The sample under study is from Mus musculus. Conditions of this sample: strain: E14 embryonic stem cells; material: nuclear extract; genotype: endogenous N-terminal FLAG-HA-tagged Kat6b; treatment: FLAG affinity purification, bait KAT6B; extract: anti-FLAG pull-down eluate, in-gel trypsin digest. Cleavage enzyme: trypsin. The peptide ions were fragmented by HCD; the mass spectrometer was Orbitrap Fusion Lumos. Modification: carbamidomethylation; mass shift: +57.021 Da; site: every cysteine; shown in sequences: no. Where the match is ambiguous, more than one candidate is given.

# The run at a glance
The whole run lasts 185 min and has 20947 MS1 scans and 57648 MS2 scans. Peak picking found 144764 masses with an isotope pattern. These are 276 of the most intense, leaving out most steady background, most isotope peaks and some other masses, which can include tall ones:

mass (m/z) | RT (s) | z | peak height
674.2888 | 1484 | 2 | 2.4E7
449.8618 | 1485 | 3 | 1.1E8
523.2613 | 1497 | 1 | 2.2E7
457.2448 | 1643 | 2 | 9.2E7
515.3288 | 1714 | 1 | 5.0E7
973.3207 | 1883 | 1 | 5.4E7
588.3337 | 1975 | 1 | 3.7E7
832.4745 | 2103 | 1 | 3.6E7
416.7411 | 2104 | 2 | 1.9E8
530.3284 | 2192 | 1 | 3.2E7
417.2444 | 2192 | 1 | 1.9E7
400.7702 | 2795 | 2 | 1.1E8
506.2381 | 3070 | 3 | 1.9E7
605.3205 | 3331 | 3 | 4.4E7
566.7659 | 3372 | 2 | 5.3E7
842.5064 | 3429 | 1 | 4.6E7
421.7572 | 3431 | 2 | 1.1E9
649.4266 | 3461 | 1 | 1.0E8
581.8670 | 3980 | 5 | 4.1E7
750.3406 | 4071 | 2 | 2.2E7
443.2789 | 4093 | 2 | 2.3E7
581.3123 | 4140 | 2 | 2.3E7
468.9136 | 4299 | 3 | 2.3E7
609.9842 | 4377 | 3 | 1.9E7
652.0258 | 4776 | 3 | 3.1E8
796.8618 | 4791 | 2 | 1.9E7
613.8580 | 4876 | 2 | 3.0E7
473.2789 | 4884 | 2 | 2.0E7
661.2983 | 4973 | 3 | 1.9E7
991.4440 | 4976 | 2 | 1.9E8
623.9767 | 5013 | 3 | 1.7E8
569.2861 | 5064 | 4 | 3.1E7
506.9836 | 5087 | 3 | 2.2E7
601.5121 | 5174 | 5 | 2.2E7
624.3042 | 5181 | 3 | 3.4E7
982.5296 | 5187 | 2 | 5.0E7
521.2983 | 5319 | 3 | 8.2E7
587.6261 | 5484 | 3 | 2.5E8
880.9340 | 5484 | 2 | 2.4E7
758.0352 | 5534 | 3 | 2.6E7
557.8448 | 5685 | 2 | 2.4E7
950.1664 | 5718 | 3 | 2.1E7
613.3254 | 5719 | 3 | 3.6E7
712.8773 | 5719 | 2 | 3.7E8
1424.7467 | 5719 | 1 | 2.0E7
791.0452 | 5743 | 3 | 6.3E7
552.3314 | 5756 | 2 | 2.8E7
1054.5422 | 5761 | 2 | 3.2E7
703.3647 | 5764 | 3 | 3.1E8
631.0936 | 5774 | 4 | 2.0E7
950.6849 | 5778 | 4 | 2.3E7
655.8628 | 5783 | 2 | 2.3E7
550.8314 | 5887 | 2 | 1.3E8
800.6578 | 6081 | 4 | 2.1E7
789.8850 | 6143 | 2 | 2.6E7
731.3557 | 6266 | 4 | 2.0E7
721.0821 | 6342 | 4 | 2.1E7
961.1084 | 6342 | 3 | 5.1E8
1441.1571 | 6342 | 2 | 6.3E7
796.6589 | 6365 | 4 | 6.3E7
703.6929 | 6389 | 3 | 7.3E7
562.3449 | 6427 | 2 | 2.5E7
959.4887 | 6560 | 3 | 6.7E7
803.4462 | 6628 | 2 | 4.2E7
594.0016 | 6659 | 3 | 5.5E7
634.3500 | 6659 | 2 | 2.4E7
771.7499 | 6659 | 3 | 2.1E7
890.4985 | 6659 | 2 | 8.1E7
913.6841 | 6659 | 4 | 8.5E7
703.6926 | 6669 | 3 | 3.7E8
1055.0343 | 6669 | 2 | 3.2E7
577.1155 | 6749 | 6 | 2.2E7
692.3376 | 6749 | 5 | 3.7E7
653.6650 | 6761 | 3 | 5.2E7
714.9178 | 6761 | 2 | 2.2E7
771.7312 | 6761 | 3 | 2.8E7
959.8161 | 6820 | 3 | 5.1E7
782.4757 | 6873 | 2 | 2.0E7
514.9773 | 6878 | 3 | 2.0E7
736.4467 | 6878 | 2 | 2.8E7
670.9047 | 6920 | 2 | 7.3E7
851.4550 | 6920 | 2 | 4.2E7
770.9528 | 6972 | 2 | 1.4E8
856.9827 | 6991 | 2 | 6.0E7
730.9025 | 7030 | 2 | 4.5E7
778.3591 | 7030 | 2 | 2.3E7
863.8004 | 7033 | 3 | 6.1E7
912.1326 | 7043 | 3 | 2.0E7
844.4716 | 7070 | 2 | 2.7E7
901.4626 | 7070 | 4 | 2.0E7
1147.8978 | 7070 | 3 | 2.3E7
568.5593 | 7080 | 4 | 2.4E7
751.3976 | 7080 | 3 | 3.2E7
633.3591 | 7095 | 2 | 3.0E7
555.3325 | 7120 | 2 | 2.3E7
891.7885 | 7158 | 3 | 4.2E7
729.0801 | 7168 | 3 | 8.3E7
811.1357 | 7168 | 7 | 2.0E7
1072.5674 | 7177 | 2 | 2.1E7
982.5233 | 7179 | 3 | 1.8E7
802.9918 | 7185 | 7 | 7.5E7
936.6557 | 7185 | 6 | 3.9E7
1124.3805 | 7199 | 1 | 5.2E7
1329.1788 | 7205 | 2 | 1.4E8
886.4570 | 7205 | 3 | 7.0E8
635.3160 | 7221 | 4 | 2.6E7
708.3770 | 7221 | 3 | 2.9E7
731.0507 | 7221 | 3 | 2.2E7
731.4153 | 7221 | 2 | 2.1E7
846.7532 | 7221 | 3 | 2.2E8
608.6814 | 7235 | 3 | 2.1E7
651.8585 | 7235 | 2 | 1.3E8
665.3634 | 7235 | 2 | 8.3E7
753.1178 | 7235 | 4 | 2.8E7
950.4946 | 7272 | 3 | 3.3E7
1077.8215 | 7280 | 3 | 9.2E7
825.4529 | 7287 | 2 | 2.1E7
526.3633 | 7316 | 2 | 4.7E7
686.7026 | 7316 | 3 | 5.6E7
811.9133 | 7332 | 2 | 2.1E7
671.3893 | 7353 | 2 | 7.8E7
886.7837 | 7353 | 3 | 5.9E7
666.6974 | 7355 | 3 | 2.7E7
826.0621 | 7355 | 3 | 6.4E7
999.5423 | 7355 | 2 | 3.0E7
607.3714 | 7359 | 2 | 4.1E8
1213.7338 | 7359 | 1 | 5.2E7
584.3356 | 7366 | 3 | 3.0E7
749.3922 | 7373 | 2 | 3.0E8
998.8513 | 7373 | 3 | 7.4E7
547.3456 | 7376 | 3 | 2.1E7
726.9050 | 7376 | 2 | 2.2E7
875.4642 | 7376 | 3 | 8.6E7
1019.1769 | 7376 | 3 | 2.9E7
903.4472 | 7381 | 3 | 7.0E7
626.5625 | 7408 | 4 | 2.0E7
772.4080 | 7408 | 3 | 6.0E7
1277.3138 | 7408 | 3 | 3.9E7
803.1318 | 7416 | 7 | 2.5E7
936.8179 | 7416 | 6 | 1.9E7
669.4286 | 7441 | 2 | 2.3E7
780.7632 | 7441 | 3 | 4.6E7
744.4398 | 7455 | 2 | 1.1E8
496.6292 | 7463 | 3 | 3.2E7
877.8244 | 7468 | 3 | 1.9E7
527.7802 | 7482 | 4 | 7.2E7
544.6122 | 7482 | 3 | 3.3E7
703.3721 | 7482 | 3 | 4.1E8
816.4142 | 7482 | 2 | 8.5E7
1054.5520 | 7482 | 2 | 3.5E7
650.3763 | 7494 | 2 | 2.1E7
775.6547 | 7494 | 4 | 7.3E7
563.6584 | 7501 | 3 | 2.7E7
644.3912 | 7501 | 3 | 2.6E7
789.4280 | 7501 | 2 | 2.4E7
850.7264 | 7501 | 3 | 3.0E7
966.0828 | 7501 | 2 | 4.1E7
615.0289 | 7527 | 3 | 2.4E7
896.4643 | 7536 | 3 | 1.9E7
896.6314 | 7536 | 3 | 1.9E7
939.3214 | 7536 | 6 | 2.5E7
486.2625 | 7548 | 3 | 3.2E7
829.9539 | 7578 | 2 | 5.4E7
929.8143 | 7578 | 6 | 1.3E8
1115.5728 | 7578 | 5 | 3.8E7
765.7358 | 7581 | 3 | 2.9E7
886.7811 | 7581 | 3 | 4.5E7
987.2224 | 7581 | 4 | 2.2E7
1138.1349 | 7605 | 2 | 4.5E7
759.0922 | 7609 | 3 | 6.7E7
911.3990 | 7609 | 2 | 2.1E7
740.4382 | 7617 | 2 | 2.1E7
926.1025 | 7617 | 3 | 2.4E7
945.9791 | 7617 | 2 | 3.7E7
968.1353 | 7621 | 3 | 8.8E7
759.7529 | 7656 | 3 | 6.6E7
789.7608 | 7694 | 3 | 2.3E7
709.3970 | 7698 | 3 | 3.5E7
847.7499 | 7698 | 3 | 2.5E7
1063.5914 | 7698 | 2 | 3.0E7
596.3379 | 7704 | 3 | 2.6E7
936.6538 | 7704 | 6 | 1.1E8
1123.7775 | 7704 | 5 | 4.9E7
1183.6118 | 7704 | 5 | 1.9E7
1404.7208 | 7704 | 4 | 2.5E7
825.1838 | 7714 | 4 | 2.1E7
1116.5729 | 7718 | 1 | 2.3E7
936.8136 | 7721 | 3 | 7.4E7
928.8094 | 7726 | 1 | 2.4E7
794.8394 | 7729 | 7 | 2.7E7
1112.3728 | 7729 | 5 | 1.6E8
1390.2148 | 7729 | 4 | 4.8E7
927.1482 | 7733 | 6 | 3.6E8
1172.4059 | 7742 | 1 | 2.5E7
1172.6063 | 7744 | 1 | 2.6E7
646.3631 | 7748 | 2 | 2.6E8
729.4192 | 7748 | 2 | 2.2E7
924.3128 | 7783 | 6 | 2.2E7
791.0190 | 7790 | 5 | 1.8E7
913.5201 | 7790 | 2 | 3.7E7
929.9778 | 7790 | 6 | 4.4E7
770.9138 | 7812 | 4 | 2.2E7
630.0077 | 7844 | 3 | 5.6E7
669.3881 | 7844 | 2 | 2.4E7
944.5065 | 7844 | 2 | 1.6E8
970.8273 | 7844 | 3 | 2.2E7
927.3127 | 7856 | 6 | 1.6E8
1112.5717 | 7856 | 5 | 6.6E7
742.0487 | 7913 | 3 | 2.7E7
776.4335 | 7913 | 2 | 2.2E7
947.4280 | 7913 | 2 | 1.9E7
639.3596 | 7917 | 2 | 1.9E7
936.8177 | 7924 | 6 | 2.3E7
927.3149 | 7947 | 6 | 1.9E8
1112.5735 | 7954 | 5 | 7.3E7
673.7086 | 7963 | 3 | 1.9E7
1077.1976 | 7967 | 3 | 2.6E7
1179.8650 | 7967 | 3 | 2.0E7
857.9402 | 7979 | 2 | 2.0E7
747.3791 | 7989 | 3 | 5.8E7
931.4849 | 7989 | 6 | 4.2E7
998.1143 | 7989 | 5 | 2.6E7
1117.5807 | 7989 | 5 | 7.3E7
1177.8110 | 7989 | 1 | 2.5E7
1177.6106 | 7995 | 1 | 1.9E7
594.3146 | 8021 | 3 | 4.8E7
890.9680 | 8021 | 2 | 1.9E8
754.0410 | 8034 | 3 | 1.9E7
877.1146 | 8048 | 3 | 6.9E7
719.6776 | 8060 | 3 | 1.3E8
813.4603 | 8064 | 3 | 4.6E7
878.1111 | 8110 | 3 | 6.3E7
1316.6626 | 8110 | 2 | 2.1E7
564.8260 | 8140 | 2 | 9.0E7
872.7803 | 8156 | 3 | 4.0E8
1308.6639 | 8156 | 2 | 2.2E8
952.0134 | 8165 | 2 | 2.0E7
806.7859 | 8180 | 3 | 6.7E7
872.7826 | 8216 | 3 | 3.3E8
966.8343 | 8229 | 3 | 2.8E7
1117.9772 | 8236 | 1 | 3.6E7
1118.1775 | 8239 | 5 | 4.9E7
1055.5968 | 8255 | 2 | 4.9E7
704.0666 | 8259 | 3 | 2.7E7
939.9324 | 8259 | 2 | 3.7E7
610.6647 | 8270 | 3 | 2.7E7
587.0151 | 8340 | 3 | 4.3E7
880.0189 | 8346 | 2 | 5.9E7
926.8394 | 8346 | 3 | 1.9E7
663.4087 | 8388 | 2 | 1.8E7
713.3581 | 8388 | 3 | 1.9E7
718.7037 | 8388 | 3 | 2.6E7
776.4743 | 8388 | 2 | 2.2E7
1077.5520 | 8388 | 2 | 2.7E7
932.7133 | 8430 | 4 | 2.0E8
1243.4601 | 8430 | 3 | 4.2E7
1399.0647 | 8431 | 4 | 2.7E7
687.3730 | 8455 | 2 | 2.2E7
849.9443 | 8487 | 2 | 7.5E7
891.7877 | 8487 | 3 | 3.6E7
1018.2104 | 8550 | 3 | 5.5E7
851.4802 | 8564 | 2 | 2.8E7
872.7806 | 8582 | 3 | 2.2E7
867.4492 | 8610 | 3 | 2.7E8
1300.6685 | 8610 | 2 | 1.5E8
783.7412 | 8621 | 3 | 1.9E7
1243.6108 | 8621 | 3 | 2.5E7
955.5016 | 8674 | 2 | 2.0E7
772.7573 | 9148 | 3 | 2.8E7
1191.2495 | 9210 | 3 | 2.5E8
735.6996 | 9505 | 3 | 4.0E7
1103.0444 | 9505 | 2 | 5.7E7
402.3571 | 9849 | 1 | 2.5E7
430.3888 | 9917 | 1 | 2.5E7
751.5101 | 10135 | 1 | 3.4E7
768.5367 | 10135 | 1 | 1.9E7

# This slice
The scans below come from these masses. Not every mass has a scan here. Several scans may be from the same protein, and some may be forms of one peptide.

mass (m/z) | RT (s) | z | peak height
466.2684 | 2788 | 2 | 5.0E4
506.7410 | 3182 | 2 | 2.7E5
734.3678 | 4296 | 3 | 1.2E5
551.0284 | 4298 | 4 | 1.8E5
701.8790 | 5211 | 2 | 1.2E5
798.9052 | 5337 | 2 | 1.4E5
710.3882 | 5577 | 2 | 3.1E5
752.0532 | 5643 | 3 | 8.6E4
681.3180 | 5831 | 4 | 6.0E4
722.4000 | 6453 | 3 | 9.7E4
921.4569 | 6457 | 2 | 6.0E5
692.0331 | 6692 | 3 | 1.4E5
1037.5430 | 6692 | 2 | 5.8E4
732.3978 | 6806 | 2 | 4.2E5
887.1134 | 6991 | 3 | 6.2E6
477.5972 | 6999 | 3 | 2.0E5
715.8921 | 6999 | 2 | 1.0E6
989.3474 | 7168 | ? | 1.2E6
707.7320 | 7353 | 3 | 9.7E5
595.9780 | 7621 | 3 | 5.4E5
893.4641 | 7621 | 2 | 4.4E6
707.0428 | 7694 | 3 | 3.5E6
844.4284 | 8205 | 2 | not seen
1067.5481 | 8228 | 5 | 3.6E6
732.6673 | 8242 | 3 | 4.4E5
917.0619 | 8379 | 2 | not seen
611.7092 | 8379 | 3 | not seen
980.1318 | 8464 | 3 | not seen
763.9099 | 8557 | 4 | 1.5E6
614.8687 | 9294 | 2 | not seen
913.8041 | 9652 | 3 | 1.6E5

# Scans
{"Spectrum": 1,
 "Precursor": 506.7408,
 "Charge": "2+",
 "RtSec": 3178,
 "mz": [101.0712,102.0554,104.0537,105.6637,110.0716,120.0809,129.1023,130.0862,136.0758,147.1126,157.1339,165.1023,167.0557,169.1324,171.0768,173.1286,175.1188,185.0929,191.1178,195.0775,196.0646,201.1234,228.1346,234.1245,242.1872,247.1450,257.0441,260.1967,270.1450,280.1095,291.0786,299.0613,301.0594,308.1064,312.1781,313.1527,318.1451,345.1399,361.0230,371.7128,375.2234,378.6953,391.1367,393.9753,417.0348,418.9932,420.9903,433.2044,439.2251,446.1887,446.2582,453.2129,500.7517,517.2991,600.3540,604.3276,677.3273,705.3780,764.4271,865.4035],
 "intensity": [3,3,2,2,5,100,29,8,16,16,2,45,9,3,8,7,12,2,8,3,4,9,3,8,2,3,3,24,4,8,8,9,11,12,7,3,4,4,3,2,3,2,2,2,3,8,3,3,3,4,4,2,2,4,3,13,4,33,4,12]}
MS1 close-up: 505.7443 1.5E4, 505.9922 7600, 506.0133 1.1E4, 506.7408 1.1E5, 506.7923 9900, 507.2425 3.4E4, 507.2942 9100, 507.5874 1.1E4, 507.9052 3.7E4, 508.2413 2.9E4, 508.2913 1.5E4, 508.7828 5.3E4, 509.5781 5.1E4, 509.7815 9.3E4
Proposed peptides: {"FCTSAADLK": "99%"}
Peak labels: 120.0809 = imm(F), 129.1023 = y(1)-H2O+, 130.0862 = y(1)-NH3+, 147.1126 = y(1)+, 242.1872 = y(2)-H2O+, 260.1967 = y(2)+, 280.1095 = a(2)+, 308.1064 = b(2)+, 345.1399 = int. SAAD, 375.2234 = y(3)+, 391.1367 = b(3)-H2O+, 433.2044 = y(8)++, 446.2582 = y(4)+, 517.2991 = y(5)+, 604.3276 = y(6)+, 705.3780 = y(7)+, 865.4035 = y(8)+

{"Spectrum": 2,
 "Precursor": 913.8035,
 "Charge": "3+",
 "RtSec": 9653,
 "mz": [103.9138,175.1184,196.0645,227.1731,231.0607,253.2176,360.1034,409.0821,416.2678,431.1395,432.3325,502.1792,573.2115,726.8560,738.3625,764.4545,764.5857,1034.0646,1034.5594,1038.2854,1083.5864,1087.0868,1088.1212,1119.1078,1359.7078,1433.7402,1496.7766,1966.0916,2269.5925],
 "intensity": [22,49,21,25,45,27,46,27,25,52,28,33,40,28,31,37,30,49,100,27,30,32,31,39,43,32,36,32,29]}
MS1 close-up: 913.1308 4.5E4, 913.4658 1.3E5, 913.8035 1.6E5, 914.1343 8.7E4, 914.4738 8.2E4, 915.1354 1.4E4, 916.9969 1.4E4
Proposed peptides: {"DDEAAAVALSSLVHALDELNM[Oxidation]VAIVR picked at isotope +1": "90%"}
Peak labels: 175.1184 = y(1)+, 231.0607 = b(2)+, 360.1034 = b(3)+, 431.1395 = b(4)+, 502.1792 = b(5)+, 573.2115 = b(6)+, 1034.0646 = y(19)++, 1034.5594 = y(19)++ M+1, 1083.5864 = y(20)++, 1119.1078 = y(21)++, 1359.7078 = y(12)+, 1496.7766 = y(13)+

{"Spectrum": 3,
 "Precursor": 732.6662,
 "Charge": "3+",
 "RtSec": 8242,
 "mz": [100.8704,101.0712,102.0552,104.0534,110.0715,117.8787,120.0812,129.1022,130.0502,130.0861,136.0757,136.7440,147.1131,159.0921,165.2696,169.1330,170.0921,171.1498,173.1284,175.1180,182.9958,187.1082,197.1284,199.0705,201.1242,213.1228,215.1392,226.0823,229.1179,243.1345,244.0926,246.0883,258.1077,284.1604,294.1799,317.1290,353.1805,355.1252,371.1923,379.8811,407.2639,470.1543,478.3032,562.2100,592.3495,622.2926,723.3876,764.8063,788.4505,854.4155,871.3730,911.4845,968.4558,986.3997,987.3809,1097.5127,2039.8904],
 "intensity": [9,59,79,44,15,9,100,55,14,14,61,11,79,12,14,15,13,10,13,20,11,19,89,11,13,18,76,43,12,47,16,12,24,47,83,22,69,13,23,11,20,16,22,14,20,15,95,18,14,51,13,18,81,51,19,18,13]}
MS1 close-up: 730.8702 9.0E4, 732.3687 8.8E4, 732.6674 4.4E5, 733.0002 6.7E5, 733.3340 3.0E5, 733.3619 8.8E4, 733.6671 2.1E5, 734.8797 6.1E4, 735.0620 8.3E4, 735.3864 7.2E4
Proposed peptides: {"ELQENQDEIENMMNAIFK": "99%"}
Peak labels: 101.0712 = imm(Q), 102.0552 = a(1)+, 104.0534 = imm(M), 120.0812 = imm(F), 129.1022 = y(1)-H2O+, 130.0861 = y(1)-NH3+, 147.1131 = y(1)+, 215.1392 = a(2)+, 226.0823 = int. EN-H2O, 243.1345 = b(2)+, 244.0926 = int. EN, 246.0883 = int. NM, 258.1077 = int. QE, 294.1799 = y(2)+, 317.1290 = int. MNA, 353.1805 = b(3)-H2O+, 371.1923 = b(3)+, 407.2639 = y(3)+, 478.3032 = y(4)+, 592.3495 = y(5)+, 723.3876 = y(6)+, 854.4155 = y(7)+, 968.4558 = y(8)+, 986.3997 = b(8)+, 1097.5127 = y(9)+

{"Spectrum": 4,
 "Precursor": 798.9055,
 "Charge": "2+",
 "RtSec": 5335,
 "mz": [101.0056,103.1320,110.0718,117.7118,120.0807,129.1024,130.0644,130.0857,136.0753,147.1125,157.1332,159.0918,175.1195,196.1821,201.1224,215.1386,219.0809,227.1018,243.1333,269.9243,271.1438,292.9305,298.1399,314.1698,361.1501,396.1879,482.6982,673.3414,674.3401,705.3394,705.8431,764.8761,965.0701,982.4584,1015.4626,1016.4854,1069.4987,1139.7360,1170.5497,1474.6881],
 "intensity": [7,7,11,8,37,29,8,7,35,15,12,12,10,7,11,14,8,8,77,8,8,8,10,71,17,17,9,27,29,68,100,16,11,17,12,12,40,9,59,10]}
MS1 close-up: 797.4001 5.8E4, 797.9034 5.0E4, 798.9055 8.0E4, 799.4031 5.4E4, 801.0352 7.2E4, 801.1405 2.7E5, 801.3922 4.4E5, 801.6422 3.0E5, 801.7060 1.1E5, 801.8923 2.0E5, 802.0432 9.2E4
Proposed peptides: {"IEAITSSGQMGSFIR": "90%"}
Peak labels: 120.0807 = imm(F), 175.1195 = y(1)+, 215.1386 = a(2)+, 243.1333 = b(2)+, 314.1698 = b(3)+, 982.4584 = y(9)+, 1069.4987 = y(10)+, 1170.5497 = y(11)+

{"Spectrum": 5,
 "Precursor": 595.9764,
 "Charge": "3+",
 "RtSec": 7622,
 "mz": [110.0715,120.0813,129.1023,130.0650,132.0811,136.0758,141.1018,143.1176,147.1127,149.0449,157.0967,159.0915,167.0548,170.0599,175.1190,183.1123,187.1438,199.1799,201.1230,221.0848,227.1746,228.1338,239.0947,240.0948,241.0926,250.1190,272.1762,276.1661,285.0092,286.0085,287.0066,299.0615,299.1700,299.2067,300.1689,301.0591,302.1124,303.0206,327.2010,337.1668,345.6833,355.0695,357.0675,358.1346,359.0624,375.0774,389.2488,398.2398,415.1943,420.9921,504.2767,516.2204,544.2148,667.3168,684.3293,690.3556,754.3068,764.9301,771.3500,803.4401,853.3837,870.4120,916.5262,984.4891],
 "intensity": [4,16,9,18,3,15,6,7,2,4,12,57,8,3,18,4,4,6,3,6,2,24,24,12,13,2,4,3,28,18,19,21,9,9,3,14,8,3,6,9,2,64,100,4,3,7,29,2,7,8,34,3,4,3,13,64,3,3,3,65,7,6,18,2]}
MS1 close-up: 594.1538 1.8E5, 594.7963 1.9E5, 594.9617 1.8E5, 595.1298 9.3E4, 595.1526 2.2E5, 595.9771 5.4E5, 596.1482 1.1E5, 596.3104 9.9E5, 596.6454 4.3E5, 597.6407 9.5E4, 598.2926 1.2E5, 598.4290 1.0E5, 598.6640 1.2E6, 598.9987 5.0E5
Proposed peptides: {"VGAVAGNDWIIWDITR": "90%"}
Peak labels: 129.1023 = a(2)+, 157.0967 = b(2)+, 159.0915 = imm(W), 175.1190 = y(1)+, 199.1799 = int. II-CO, 227.1746 = int. II, 228.1338 = b(3)+, 272.1762 = int. WI-CO, 276.1661 = y(2)+, 299.1700 = int. GAVA, 299.2067 = a(4)+, 300.1689 = int. WI, 302.1124 = int. DW, 327.2010 = b(4)+, 337.1668 = y(5)-NH3++, 345.6833 = y(5)++, 358.1346 = int. AGND, 389.2488 = y(3)+, 398.2398 = b(5)+, 415.1943 = int. DWI, 504.2767 = y(4)+, 684.3293 = b(8)+, 690.3556 = y(5)+, 803.4401 = y(6)+, 853.3837 = b(9)-NH3+, 870.4120 = b(9)+, 916.5262 = y(7)+

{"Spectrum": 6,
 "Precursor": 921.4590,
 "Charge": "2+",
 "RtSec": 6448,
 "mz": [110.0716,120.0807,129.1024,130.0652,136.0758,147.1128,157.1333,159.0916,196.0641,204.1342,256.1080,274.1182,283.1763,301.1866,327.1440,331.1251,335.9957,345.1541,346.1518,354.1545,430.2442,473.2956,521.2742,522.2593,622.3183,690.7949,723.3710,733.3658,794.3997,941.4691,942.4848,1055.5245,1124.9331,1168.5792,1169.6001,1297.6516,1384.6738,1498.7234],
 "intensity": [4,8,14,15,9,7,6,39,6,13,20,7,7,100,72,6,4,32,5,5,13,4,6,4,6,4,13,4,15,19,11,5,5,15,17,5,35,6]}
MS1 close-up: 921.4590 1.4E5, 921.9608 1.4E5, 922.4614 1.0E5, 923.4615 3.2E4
Proposed peptides: {"WSAISENLFATTGYPGK": "99%"}
Peak labels: 120.0807 = imm(F), 129.1024 = y(1)-H2O+, 136.0758 = imm(Y), 147.1128 = y(1)+, 159.0916 = imm(W), 204.1342 = y(2)+, 256.1080 = b(2)-H2O+, 274.1182 = b(2)+, 283.1763 = y(3)-H2O+, 301.1866 = y(3)+, 327.1440 = b(3)-H2O+, 331.1251 = int. SEN, 345.1541 = b(3)+, 521.2742 = y(5)+, 622.3183 = y(6)+, 723.3710 = y(7)+, 794.3997 = y(8)+, 941.4691 = y(9)+, 1168.5792 = y(11)+, 1297.6516 = y(12)+, 1384.6738 = y(13)+

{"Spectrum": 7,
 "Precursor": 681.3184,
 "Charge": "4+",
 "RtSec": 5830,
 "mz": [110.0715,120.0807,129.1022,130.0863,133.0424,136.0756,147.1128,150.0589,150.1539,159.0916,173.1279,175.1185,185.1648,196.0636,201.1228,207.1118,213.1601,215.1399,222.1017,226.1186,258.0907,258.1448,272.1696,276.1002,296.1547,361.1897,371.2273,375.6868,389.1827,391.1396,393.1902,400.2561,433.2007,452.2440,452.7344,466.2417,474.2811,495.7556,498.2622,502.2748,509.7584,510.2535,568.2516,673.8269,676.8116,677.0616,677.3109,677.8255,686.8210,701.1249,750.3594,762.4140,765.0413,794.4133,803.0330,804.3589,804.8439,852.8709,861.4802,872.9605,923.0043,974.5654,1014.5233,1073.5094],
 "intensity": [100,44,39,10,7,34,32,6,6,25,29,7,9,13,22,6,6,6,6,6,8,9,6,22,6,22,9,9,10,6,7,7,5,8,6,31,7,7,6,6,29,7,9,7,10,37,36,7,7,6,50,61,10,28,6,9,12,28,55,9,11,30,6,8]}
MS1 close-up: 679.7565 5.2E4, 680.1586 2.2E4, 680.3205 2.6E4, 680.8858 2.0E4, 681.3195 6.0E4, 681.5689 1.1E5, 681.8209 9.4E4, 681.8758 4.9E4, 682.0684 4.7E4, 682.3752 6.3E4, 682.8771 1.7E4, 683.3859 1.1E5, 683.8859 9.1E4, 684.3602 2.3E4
Proposed peptides: {"[Gln->pyro-Glu]-QTAHFLLHSPGMSVCWHPEETFK": "90%"}
Peak labels: 110.0715 = imm(H), 120.0807 = imm(F), 129.1022 = y(1)-H2O+, 130.0863 = y(1)-NH3+, 133.0424 = imm(C(cam)), 147.1128 = y(1)+, 159.0916 = imm(W), 196.0636 = b(2)-NH3+, 258.0907 = int. GMS-H2O, 276.1002 = int. GMS, 375.6868 = y(6)++, 466.2417 = b(8)++, 509.7584 = b(9)++, 568.2516 = b(5)+, 676.8116 = parent-H2O++++, 677.0616 = parent-NH3++++, 677.3109 = parent-NH3++++ M+1, 686.8210 = b(13)-H2O++, 750.3594 = y(6)+, 794.4133 = b(7)+, 804.3589 = y(13)++, 852.8709 = y(14)++, 1073.5094 = y(8)+

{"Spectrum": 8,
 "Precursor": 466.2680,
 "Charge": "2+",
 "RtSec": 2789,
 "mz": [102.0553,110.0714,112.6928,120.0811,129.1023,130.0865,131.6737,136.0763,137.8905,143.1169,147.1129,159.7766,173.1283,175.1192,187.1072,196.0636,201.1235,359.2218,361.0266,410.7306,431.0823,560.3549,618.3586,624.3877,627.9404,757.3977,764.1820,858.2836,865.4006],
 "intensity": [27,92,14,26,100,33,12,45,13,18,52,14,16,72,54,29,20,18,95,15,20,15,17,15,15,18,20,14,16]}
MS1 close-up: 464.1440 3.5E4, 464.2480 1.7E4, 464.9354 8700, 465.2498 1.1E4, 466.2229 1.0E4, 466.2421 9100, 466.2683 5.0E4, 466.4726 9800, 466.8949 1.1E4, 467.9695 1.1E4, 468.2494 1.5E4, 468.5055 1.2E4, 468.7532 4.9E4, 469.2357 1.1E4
Proposed peptides: not identified

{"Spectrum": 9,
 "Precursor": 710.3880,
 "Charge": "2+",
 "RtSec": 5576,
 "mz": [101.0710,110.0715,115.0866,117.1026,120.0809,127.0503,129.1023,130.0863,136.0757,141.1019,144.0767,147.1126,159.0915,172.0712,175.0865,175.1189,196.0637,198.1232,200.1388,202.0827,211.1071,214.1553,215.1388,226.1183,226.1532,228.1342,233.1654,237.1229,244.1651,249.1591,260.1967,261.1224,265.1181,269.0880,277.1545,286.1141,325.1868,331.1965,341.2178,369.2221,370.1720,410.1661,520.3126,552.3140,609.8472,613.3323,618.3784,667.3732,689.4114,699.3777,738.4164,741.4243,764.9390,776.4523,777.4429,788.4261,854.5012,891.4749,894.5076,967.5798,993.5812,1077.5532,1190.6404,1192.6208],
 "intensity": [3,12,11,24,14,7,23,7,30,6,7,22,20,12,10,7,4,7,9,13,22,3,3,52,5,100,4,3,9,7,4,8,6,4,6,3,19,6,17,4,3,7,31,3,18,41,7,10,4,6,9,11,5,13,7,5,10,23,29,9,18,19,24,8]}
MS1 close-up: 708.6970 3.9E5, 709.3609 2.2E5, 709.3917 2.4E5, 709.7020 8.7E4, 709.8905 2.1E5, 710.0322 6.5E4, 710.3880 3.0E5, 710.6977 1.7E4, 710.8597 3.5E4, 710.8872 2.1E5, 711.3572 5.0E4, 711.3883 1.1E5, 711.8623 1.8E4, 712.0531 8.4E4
Proposed peptides: {"SNPQVGVAFPYIK": "90%"}
Peak labels: 101.0710 = imm(Q), 120.0809 = imm(F), 129.1023 = y(1)-H2O+, 130.0863 = y(1)-NH3+, 136.0757 = imm(Y), 147.1126 = y(1)+, 202.0827 = b(2)+, 228.1342 = int. GVA, 260.1967 = y(2)+, 325.1868 = int. PQV, 410.1661 = b(4)-NH3+, 520.3126 = y(4)+, 552.3140 = int. PQVGVA, 609.8472 = y(11)++, 738.4164 = y(6)+, 894.5076 = y(8)+, 993.5812 = y(9)+

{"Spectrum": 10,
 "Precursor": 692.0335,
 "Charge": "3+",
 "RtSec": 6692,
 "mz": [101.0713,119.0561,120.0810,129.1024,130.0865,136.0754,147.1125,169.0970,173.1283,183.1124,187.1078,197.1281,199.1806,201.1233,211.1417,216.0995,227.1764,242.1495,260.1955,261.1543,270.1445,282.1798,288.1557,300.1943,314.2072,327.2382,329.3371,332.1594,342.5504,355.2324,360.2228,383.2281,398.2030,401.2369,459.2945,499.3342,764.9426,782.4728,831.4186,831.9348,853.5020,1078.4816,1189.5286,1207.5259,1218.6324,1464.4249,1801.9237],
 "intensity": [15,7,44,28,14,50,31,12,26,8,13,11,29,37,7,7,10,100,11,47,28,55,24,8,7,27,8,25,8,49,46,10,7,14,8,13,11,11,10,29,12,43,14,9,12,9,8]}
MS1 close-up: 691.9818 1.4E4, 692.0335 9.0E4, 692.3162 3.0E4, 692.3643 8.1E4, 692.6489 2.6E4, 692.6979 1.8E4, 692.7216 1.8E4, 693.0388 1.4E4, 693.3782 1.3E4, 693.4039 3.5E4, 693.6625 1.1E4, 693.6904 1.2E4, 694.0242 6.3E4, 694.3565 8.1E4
Proposed peptides: {"GAIILSSLLQSCDQEVVNK": "90%"}
Peak labels: 101.0713 = a(2)+, 129.1024 = y(1)-H2O+, 130.0865 = y(1)-NH3+, 147.1125 = y(1)+, 242.1495 = b(3)+, 261.1543 = y(2)+, 270.1445 = int. LSS-H2O, 288.1557 = int. LSS, 314.2072 = int. ILS, 327.2382 = a(4)+, 355.2324 = b(4)+, 360.2228 = y(3)+, 401.2369 = int. ILSS, 459.2945 = y(4)+, 831.4186 = y(7)+, 1078.4816 = y(9)+

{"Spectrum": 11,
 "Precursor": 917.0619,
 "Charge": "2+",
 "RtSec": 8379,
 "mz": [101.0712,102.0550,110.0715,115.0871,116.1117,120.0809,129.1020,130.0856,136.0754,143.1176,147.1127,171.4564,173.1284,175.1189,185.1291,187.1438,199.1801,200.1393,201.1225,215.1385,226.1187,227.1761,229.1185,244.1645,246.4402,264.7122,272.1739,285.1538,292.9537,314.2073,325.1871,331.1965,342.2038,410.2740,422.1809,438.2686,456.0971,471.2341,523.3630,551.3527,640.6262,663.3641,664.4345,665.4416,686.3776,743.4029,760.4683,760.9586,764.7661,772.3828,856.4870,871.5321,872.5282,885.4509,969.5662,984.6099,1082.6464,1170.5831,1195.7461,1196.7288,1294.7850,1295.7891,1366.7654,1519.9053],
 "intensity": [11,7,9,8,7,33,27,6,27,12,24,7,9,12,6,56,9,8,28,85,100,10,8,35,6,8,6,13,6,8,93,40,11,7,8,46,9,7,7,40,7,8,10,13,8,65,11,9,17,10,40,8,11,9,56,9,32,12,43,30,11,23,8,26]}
Proposed peptides: {"TLVPQVLILLGGNALSPK": "99%"}
Peak labels: 101.0712 = imm(Q), 129.1020 = y(1)-H2O+, 130.0856 = y(1)-NH3+, 147.1127 = y(1)+, 173.1284 = int. LS-CO, 185.1291 = int. AL, 187.1438 = a(2)+, 199.1801 = int. LI-CO, 201.1225 = int. LS, 215.1385 = b(2)+, 226.1187 = int. PQ, 227.1761 = int. LI, 244.1645 = y(2)+, 314.2073 = b(3)+, 325.1871 = int. VPQ, 331.1965 = y(3)+, 438.2686 = int. LVPQ, 551.3527 = int. PQVLI, 664.4345 = int. PQVLIL, 686.3776 = y(7)+, 743.4029 = y(8)+, 760.4683 = y(15)++, 856.4870 = y(9)+, 969.5662 = y(10)+, 1082.6464 = y(11)+, 1195.7461 = y(12)+, 1294.7850 = y(13)+, 1519.9053 = y(15)+

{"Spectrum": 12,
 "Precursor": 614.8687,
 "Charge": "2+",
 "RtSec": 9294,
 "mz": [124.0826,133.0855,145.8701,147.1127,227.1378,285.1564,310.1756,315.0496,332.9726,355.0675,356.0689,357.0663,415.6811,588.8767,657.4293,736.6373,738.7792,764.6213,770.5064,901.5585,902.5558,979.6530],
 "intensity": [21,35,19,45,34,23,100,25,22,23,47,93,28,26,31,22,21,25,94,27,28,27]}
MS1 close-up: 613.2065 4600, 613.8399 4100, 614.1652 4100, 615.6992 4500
Proposed peptides: {"[Acetyl]-ALTMLNGLLIK": "99%"}
Peak labels: 147.1127 = y(1)+, 227.1378 = b(2)+, 285.1564 = int. LNG, 310.1756 = b(3)-H2O+, 657.4293 = y(6)+, 770.5064 = y(7)+, 901.5585 = y(8)+, 902.5558 = y(8)+ M+1

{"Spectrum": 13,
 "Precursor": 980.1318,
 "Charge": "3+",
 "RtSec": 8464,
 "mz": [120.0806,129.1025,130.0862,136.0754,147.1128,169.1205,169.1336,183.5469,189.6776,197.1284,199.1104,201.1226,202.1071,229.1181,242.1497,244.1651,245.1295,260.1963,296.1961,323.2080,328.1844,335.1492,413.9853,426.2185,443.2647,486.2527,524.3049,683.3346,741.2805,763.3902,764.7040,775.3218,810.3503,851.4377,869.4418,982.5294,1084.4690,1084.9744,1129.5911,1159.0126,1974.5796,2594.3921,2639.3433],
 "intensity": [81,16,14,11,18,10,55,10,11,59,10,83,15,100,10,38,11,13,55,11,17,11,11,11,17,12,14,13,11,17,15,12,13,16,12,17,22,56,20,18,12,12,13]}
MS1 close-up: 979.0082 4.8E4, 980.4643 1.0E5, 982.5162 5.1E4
Proposed peptides: {"DLVPVVFPGPVSQEDCCQFTCELLK picked at isotope +1": "90%"}
Peak labels: 120.0806 = imm(F), 129.1025 = y(1)-H2O+, 130.0862 = y(1)-NH3+, 147.1128 = y(1)+, 201.1226 = a(2)+, 229.1181 = b(2)+, 260.1963 = y(2)+, 296.1961 = int. VPV, 328.1844 = b(3)+, 443.2647 = int. PVVF, 524.3049 = b(5)+, 763.3902 = y(6)+, 1084.4690 = y(18)++, 1084.9744 = y(18)++ M+1

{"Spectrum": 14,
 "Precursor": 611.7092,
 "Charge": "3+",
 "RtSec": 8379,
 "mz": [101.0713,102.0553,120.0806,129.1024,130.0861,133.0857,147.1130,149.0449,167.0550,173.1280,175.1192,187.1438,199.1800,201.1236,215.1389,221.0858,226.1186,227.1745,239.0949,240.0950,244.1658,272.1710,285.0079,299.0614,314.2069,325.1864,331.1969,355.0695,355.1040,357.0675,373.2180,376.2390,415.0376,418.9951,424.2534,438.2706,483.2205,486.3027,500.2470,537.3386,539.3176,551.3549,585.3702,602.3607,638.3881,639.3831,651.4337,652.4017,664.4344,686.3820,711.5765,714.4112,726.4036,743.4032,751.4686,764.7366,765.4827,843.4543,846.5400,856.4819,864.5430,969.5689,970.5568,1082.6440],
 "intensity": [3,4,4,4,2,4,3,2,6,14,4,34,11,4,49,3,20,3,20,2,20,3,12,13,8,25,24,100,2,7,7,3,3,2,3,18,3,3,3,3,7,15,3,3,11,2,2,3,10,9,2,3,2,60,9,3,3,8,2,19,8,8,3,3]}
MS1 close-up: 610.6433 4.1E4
The same neutral mass as scan 11, at another charge and at about the same time. Shared peaks include scan 11's y(1)+, y(2)+, y(3)+, y(7)+, y(8)+, y(9)+, y(10)+ and y(11)+.
Proposed peptides: {"TLVPQVLILLGGNALSPK": "99%"}
Peak labels: 101.0713 = imm(Q), 129.1024 = y(1)-H2O+, 130.0861 = y(1)-NH3+, 147.1130 = y(1)+, 173.1280 = int. LS-CO, 187.1438 = a(2)+, 199.1800 = int. LI-CO, 201.1236 = int. LS, 215.1389 = b(2)+, 226.1186 = int. PQ, 227.1745 = int. LI, 244.1658 = y(2)+, 314.2069 = b(3)+, 325.1864 = int. VPQ, 331.1969 = y(3)+, 424.2534 = int. VPQV, 438.2706 = int. LVPQ, 539.3176 = b(5)+, 551.3549 = int. PQVLI, 638.3881 = b(6)+, 664.4344 = int. PQVLIL, 686.3820 = y(7)+, 743.4032 = y(8)+, 751.4686 = b(7)+, 846.5400 = b(8)-H2O+, 856.4819 = y(9)+, 864.5430 = b(8)+, 969.5689 = y(10)+, 1082.6440 = y(11)+

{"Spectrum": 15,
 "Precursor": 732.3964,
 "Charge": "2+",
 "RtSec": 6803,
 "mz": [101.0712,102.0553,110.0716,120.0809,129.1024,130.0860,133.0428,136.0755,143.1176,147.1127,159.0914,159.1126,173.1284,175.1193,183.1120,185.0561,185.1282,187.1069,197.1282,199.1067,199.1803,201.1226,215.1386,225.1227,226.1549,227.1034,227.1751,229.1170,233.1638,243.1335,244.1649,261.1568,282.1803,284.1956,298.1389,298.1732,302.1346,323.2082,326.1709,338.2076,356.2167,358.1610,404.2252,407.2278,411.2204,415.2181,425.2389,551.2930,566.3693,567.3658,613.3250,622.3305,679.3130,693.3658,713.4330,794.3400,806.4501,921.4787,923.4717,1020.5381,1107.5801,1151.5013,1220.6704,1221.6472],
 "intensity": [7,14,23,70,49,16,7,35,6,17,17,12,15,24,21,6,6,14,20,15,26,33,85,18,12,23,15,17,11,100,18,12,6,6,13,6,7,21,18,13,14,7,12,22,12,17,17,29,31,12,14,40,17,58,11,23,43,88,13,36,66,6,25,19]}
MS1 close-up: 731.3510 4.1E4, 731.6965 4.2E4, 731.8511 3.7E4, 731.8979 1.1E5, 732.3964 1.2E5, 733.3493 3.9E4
Proposed peptides: {"ELLSVDLAAFQTR picked at isotope +1": "99%"}
Peak labels: 101.0712 = imm(Q), 102.0553 = a(1)+, 120.0809 = imm(F), 159.1126 = int. SV-CO, 173.1284 = int. LS-CO, 175.1193 = y(1)+, 183.1120 = int. LS-H2O, 185.1282 = int. LA, 187.1069 = int. SV, 199.1803 = int. LL-CO, 201.1226 = int. LS, 215.1386 = a(2)+, 225.1227 = b(2)-H2O+, 227.1751 = int. LL, 229.1170 = int. DL, 243.1335 = b(2)+, 302.1346 = int. SVD, 338.2076 = b(3)-H2O+, 356.2167 = b(3)+, 404.2252 = y(3)+, 415.2181 = int. LSVD, 425.2389 = b(4)-H2O+, 551.2930 = y(4)+, 622.3305 = y(5)+, 693.3658 = y(6)+, 806.4501 = y(7)+, 921.4787 = y(8)+, 1020.5381 = y(9)+, 1107.5801 = y(10)+, 1220.6704 = y(11)+

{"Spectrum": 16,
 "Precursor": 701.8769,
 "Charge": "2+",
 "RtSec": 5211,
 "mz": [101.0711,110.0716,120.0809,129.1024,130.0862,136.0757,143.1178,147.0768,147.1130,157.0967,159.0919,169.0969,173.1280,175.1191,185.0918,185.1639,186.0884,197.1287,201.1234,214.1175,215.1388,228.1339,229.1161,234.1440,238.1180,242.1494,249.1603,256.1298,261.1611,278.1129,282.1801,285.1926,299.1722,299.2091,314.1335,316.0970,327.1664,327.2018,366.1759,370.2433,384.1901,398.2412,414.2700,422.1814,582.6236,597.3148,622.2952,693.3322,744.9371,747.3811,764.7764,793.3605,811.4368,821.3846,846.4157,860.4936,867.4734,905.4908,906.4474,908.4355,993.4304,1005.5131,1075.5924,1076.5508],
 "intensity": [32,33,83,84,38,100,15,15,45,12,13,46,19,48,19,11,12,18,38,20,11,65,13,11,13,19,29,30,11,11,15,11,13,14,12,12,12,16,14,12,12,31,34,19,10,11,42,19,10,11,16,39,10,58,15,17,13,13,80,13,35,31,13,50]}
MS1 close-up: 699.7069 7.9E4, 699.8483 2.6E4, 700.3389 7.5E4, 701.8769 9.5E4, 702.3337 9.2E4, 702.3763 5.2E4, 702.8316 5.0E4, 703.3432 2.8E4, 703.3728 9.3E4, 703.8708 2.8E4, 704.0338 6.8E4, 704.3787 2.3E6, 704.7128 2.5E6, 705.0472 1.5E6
Proposed peptides: {"GGLVAVLCSNGSIR": "90%"}
Peak labels: 175.1191 = y(1)+, 228.1339 = b(3)+, 299.2091 = a(4)+, 327.2018 = b(4)+, 370.2433 = a(5)+, 398.2412 = b(5)+, 793.3605 = y(7)+, 906.4474 = y(8)+, 1005.5131 = y(9)+, 1076.5508 = y(10)+

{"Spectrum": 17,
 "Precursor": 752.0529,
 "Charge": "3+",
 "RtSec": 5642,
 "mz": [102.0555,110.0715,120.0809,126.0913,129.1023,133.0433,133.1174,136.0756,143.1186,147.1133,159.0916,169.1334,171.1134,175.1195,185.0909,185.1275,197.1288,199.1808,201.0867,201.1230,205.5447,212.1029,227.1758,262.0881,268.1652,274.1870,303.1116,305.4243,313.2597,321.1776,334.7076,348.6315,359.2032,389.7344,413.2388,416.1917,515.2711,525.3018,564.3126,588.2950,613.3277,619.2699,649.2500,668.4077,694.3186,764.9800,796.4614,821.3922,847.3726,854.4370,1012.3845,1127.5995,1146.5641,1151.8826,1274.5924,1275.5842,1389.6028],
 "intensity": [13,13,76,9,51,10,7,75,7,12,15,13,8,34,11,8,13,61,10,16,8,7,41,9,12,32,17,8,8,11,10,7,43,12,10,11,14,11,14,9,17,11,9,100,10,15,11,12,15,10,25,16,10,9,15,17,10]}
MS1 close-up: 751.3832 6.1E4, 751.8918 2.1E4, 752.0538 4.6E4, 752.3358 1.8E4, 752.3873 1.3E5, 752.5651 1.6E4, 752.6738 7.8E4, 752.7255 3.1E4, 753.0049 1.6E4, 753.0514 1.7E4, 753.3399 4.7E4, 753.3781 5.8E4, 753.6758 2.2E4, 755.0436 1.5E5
Proposed peptides: {"ASPVAVGSSGAGADPSFQPVLPSR": "90%"}
Peak labels: 120.0809 = imm(F), 175.1195 = y(1)+, 268.1652 = int. PVA, 334.7076 = y(6)++, 359.2032 = y(3)+, 389.7344 = y(7)-H2O++, 525.3018 = b(6)+, 564.3126 = y(10)++, 668.4077 = y(6)+, 796.4614 = y(7)+

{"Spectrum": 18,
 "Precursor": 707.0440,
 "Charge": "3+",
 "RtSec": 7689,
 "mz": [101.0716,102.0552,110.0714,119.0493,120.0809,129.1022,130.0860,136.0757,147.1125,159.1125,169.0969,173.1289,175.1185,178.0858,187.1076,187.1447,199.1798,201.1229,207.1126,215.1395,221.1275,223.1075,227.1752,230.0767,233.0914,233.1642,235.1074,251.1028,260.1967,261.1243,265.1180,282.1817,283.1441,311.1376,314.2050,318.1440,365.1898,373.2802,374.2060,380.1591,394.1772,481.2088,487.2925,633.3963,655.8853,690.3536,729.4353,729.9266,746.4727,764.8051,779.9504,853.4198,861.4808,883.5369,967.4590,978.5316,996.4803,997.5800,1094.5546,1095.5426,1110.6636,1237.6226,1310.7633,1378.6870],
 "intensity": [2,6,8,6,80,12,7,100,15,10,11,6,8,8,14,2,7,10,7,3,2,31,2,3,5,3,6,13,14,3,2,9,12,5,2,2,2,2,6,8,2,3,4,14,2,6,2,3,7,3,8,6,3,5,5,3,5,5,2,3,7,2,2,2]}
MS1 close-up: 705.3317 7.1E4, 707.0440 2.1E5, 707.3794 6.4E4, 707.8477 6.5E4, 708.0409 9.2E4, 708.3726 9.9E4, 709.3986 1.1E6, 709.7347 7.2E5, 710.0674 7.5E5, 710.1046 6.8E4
Proposed peptides: {"YSFYTFSLLNHLPYIIK": "99%"}
Peak labels: 110.0714 = imm(H), 120.0809 = imm(F), 129.1022 = y(1)-H2O+, 130.0860 = y(1)-NH3+, 136.0757 = imm(Y), 147.1125 = y(1)+, 173.1289 = int. SL-CO, 187.1447 = y(3)++, 199.1798 = int. LL-CO, 201.1229 = int. SL, 207.1126 = int. SF-CO, 223.1075 = a(2)+, 227.1752 = int. LL, 233.0914 = b(2)-H2O+, 235.1074 = int. SF, 251.1028 = b(2)+, 260.1967 = y(2)+, 261.1243 = int. PY, 265.1180 = int. YT, 283.1441 = int. FY-CO, 311.1376 = int. FY, 314.2050 = int. SLL, 365.1898 = int. LNH, 373.2802 = y(3)+, 374.2060 = int. LPY, 380.1591 = b(3)-H2O+, 487.2925 = int. LPYI, 633.3963 = y(5)+, 655.8853 = y(11)++, 729.4353 = y(12)++, 746.4727 = y(6)+, 779.9504 = y(13)++, 861.4808 = y(14)++, 883.5369 = y(7)+, 978.5316 = y(16)++, 997.5800 = y(8)+, 1110.6636 = y(9)+

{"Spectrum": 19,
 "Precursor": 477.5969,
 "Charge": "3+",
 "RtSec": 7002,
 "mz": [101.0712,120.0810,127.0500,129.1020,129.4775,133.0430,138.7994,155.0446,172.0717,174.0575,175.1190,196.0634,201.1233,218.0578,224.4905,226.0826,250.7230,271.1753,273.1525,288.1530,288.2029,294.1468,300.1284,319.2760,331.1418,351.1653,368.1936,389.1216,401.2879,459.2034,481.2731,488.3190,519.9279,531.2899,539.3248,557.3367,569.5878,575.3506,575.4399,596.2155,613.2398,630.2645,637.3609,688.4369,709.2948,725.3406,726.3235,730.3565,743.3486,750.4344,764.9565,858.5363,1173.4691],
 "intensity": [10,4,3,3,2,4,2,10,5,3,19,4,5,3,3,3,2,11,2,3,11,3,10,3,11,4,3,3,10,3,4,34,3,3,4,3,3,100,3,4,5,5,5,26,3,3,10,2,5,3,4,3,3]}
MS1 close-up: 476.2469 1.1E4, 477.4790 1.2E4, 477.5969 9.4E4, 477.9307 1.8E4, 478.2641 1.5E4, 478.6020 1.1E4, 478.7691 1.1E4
Proposed peptides: {"GNQLCGLISSIIR": "99%"}
Peak labels: 101.0712 = imm(Q), 133.0430 = imm(C(cam)), 155.0446 = b(2)-NH3+, 172.0717 = b(2)+, 175.1190 = y(1)+, 201.1233 = int. IS, 218.0578 = int. CG, 271.1753 = y(2)-NH3+, 288.1530 = int. ISS, 288.2029 = y(2)+, 300.1284 = b(3)+, 331.1418 = int. LCG, 401.2879 = y(3)+, 459.2034 = int. QLCG, 488.3190 = y(4)+, 557.3367 = y(5)-H2O+, 575.3506 = y(5)+, 613.2398 = b(6)-NH3+, 630.2645 = b(6)+, 688.4369 = y(6)+, 725.3406 = b(7)-H2O+, 726.3235 = b(7)-NH3+, 743.3486 = b(7)+, 858.5363 = y(8)+

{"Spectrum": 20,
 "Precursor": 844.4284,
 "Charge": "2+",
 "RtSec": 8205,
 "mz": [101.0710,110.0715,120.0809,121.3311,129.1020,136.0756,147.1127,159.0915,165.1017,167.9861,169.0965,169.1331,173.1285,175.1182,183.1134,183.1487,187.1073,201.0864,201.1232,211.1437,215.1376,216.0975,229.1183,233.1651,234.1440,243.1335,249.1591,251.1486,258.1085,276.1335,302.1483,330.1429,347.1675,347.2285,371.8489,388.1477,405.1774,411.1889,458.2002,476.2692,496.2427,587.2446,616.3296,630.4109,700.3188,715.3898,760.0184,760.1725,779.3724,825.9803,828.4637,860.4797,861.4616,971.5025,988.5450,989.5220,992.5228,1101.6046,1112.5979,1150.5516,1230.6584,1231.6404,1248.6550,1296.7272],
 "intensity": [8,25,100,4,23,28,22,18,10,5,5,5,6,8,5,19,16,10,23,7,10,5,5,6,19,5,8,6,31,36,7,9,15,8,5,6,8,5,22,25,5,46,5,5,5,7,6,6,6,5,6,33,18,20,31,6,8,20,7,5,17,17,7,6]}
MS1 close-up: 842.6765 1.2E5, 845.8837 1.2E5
Proposed peptides: {"[Gln->pyro-Glu]-QAFQELQGDLVELSK": "99%"}
Peak labels: 101.0710 = imm(Q), 120.0809 = imm(F), 129.1020 = y(1)-H2O+, 147.1127 = y(1)+, 173.1285 = int. LS-CO, 183.1134 = int. LS-H2O, 201.1232 = int. LS, 215.1376 = int. EL-CO, 229.1183 = int. DL, 234.1440 = y(2)+, 243.1335 = int. EL, 258.1085 = int. QE, 276.1335 = int. FQ, 302.1483 = a(3)+, 330.1429 = b(3)+, 347.1675 = int. AFQ, 347.2285 = y(3)+, 405.1774 = int. FQE, 458.2002 = b(4)+, 476.2692 = y(4)+, 587.2446 = b(5)+, 700.3188 = b(6)+, 860.4797 = y(8)+, 971.5025 = y(9)-NH3+, 988.5450 = y(9)+, 1101.6046 = y(10)+, 1230.6584 = y(11)+

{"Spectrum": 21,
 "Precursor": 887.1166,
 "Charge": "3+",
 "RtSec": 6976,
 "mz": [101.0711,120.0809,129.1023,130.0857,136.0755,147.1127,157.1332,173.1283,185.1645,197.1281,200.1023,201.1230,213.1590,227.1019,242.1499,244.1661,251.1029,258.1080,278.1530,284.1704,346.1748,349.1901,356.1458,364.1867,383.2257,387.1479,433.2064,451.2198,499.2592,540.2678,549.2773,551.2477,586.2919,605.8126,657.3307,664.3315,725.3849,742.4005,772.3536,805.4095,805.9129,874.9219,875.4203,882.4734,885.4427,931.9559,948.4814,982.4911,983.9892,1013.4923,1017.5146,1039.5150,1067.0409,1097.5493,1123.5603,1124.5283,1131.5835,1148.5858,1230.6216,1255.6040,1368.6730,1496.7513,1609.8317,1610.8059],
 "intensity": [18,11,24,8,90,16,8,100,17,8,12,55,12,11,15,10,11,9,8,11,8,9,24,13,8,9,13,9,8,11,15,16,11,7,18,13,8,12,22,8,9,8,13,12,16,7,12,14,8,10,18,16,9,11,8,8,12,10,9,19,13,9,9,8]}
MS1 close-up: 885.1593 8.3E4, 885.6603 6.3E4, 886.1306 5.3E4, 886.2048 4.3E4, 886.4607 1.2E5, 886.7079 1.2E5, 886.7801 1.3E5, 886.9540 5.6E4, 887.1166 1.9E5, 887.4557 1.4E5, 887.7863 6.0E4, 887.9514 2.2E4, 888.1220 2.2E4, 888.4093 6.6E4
Proposed peptides: {"SLYSLQEEVLQLNQQLDASSQHK picked at isotope +1": "98%"}
Peak labels: 101.0711 = imm(Q), 129.1023 = y(1)-H2O+, 130.0857 = y(1)-NH3+, 136.0755 = imm(Y), 147.1127 = y(1)+, 173.1283 = a(2)+, 185.1645 = int. VL-CO, 201.1230 = b(2)+, 213.1590 = int. VL, 242.1499 = int. LQ, 251.1029 = int. YS, 258.1080 = int. QE, 284.1704 = y(2)+, 346.1748 = b(3)-H2O+, 364.1867 = b(3)+, 387.1479 = int. QEE, 433.2064 = b(4)-H2O+, 451.2198 = b(4)+, 499.2592 = y(4)+, 586.2919 = y(5)+, 657.3307 = y(6)+, 772.3536 = y(7)+, 805.4095 = y(14)++, 805.9129 = y(14)++ M+1, 885.4427 = y(8)+, 983.9892 = y(17)++, 1013.4923 = y(9)+, 1039.5150 = y(18)-NH3++, 1123.5603 = y(10)-H2O+, 1124.5283 = y(10)-NH3+, 1255.6040 = y(11)+, 1368.6730 = y(12)+, 1496.7513 = y(13)+, 1609.8317 = y(14)+

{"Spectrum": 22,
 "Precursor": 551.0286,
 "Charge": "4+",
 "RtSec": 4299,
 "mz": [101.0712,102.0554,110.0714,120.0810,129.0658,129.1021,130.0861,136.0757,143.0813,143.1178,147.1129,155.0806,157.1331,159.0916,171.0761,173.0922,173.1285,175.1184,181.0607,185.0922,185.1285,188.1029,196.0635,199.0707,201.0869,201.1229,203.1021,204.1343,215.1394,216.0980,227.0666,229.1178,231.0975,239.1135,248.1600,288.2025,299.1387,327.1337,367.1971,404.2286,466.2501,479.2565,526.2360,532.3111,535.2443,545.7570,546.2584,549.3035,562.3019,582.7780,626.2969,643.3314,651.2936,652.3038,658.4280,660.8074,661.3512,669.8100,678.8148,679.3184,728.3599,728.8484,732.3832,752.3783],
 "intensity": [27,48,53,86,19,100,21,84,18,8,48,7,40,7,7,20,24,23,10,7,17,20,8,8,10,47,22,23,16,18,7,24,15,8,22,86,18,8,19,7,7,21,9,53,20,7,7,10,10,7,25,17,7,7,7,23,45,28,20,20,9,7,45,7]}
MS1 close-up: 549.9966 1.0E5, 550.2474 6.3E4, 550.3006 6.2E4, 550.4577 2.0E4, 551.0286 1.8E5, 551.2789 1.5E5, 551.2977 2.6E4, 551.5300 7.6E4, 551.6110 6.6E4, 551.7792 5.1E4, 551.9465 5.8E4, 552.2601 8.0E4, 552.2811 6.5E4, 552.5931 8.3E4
Proposed peptides: {"TEKEEDHISISSLAEGNITK": "90%"}
Peak labels: 102.0554 = imm(E), 110.0714 = imm(H), 129.1021 = y(1)-H2O+, 130.0861 = y(1)-NH3+, 147.1129 = y(1)+, 203.1021 = a(2)+, 231.0975 = b(2)+, 248.1600 = y(2)+, 526.2360 = b(9)-H2O++, 532.3111 = y(5)+, 535.2443 = b(9)++, 582.7780 = b(10)-H2O++, 626.2969 = b(11)-H2O++, 661.3512 = y(6)+, 669.8100 = b(12)-H2O++, 678.8148 = b(12)++, 679.3184 = b(12)++ M+1, 732.3832 = y(7)+

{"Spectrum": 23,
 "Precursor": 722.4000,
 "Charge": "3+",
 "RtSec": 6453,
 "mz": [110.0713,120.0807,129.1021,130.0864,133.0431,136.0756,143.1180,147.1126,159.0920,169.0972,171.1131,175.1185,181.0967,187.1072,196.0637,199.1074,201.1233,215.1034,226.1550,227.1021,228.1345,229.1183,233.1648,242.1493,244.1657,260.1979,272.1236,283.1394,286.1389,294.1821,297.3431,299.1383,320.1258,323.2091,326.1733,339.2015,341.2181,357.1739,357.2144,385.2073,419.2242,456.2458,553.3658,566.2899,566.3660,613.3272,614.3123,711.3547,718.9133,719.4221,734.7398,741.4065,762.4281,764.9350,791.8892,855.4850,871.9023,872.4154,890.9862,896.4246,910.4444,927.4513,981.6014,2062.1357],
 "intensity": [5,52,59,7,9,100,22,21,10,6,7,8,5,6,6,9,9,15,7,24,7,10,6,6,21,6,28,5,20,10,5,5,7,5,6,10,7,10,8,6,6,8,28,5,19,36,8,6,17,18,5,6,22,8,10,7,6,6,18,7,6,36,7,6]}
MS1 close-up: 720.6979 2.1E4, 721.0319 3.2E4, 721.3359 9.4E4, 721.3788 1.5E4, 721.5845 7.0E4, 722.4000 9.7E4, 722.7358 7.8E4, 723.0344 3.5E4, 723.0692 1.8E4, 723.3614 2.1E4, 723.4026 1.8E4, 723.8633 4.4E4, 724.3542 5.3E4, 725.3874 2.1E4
Proposed peptides: {"VDGIAWSPETKLDSLPPVIK": "99%"}
Peak labels: 129.1021 = y(1)-H2O+, 130.0864 = y(1)-NH3+, 147.1126 = y(1)+, 159.0920 = imm(W), 187.1072 = a(2)+, 215.1034 = b(2)+, 242.1493 = int. GIA, 260.1979 = y(2)+, 272.1236 = b(3)+, 286.1389 = int. DGI, 294.1821 = int. PPV, 357.1739 = int. DGIA, 357.2144 = a(4)+, 385.2073 = b(4)+, 456.2458 = b(5)+, 553.3658 = y(5)+, 711.3547 = b(7)-H2O+, 718.9133 = y(13)++, 762.4281 = y(14)++, 855.4850 = y(15)++, 890.9862 = y(16)++, 981.6014 = y(9)+

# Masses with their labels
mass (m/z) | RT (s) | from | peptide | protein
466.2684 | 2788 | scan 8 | unknown | -
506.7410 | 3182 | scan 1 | FCTSAADLK | Nup37
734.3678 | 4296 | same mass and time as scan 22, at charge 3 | TEKEEDHISISSLAEGNITK | Xrcc5
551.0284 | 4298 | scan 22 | TEKEEDHISISSLAEGNITK | Xrcc5
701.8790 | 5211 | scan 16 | GGLVAVLCSNGSIR | Wdr89
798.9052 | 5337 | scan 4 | IEAITSSGQMGSFIR | Gle1
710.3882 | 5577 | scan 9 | SNPQVGVAFPYIK | Xrcc5
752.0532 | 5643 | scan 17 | ASPVAVGSSGAGADPSFQPVLPSR | Ahdc1
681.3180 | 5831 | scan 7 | [Gln->pyro-Glu]-QTAHFLLHSPGMSVCWHPEETFK | Nup37
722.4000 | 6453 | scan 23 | VDGIAWSPETKLDSLPPVIK | Nup37
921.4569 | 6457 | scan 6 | WSAISENLFATTGYPGK | Nup37
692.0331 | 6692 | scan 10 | GAIILSSLLQSCDQEVVNK | Pum3
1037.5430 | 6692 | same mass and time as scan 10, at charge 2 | GAIILSSLLQSCDQEVVNK | Pum3
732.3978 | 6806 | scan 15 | ELLSVDLAAFQTR picked at isotope +1 | Gle1
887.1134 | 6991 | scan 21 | SLYSLQEEVLQLNQQLDASSQHK picked at isotope +1 | Gle1
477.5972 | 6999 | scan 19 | GNQLCGLISSIIR | Gle1
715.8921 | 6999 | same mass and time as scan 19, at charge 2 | GNQLCGLISSIIR | Gle1
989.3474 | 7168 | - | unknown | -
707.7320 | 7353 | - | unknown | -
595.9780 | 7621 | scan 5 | VGAVAGNDWIIWDITR | Nup37
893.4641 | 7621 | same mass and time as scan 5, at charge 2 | VGAVAGNDWIIWDITR | Nup37
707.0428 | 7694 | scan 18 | YSFYTFSLLNHLPYIIK | Hacd2
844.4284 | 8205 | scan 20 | [Gln->pyro-Glu]-QAFQELQGDLVELSK | Pum3
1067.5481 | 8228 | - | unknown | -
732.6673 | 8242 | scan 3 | ELQENQDEIENMMNAIFK | Stag2
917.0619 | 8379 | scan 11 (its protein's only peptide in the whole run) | TLVPQVLILLGGNALSPK | Mad2l1bp (rests on one peptide)
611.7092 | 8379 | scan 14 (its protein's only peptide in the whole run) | TLVPQVLILLGGNALSPK | Mad2l1bp (rests on one peptide)
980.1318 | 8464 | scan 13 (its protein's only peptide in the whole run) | DLVPVVFPGPVSQEDCCQFTCELLK picked at isotope +1 | Mad2l1bp (rests on one peptide)
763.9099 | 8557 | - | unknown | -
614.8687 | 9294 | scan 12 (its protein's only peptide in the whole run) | [Acetyl]-ALTMLNGLLIK | Zswim1 (rests on one peptide)
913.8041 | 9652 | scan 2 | DDEAAAVALSSLVHALDELNM[Oxidation]VAIVR picked at isotope +1 | Xrcc5

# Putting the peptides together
- Scans 1, 5, 6, 7 and 23: 5 peptides of Nucleoporin Nup37 (Nup37, Q9CWU9). These scans cover residues 75-103, 158-180, 224-239 and 259-275 of its 326 residues.
- Scans 2, 9 and 22: 3 peptides of X-ray repair cross-complementing protein 5 (Xrcc5, P27641). These scans cover residues 369-394, 401-413 and 570-589 of its 732 residues.
- Scans 4, 15, 19 and 21: 4 peptides of mRNA export factor GLE1 (Gle1, Q8R322). These scans cover residues 249-297 and 657-671 of its 699 residues.
- Scans 10 and 20: 2 peptides of Pumilio homolog 3 (Pum3, Q8BKS9). These scans cover residues 196-210 and 598-616 of its 647 residues.
- Scans 11, 13 and 14: 2 peptides of MAD2L1-binding protein (Mad2l1bp, Q9DCX1). These scans cover residues 57-81 and 147-164 of its 276 residues.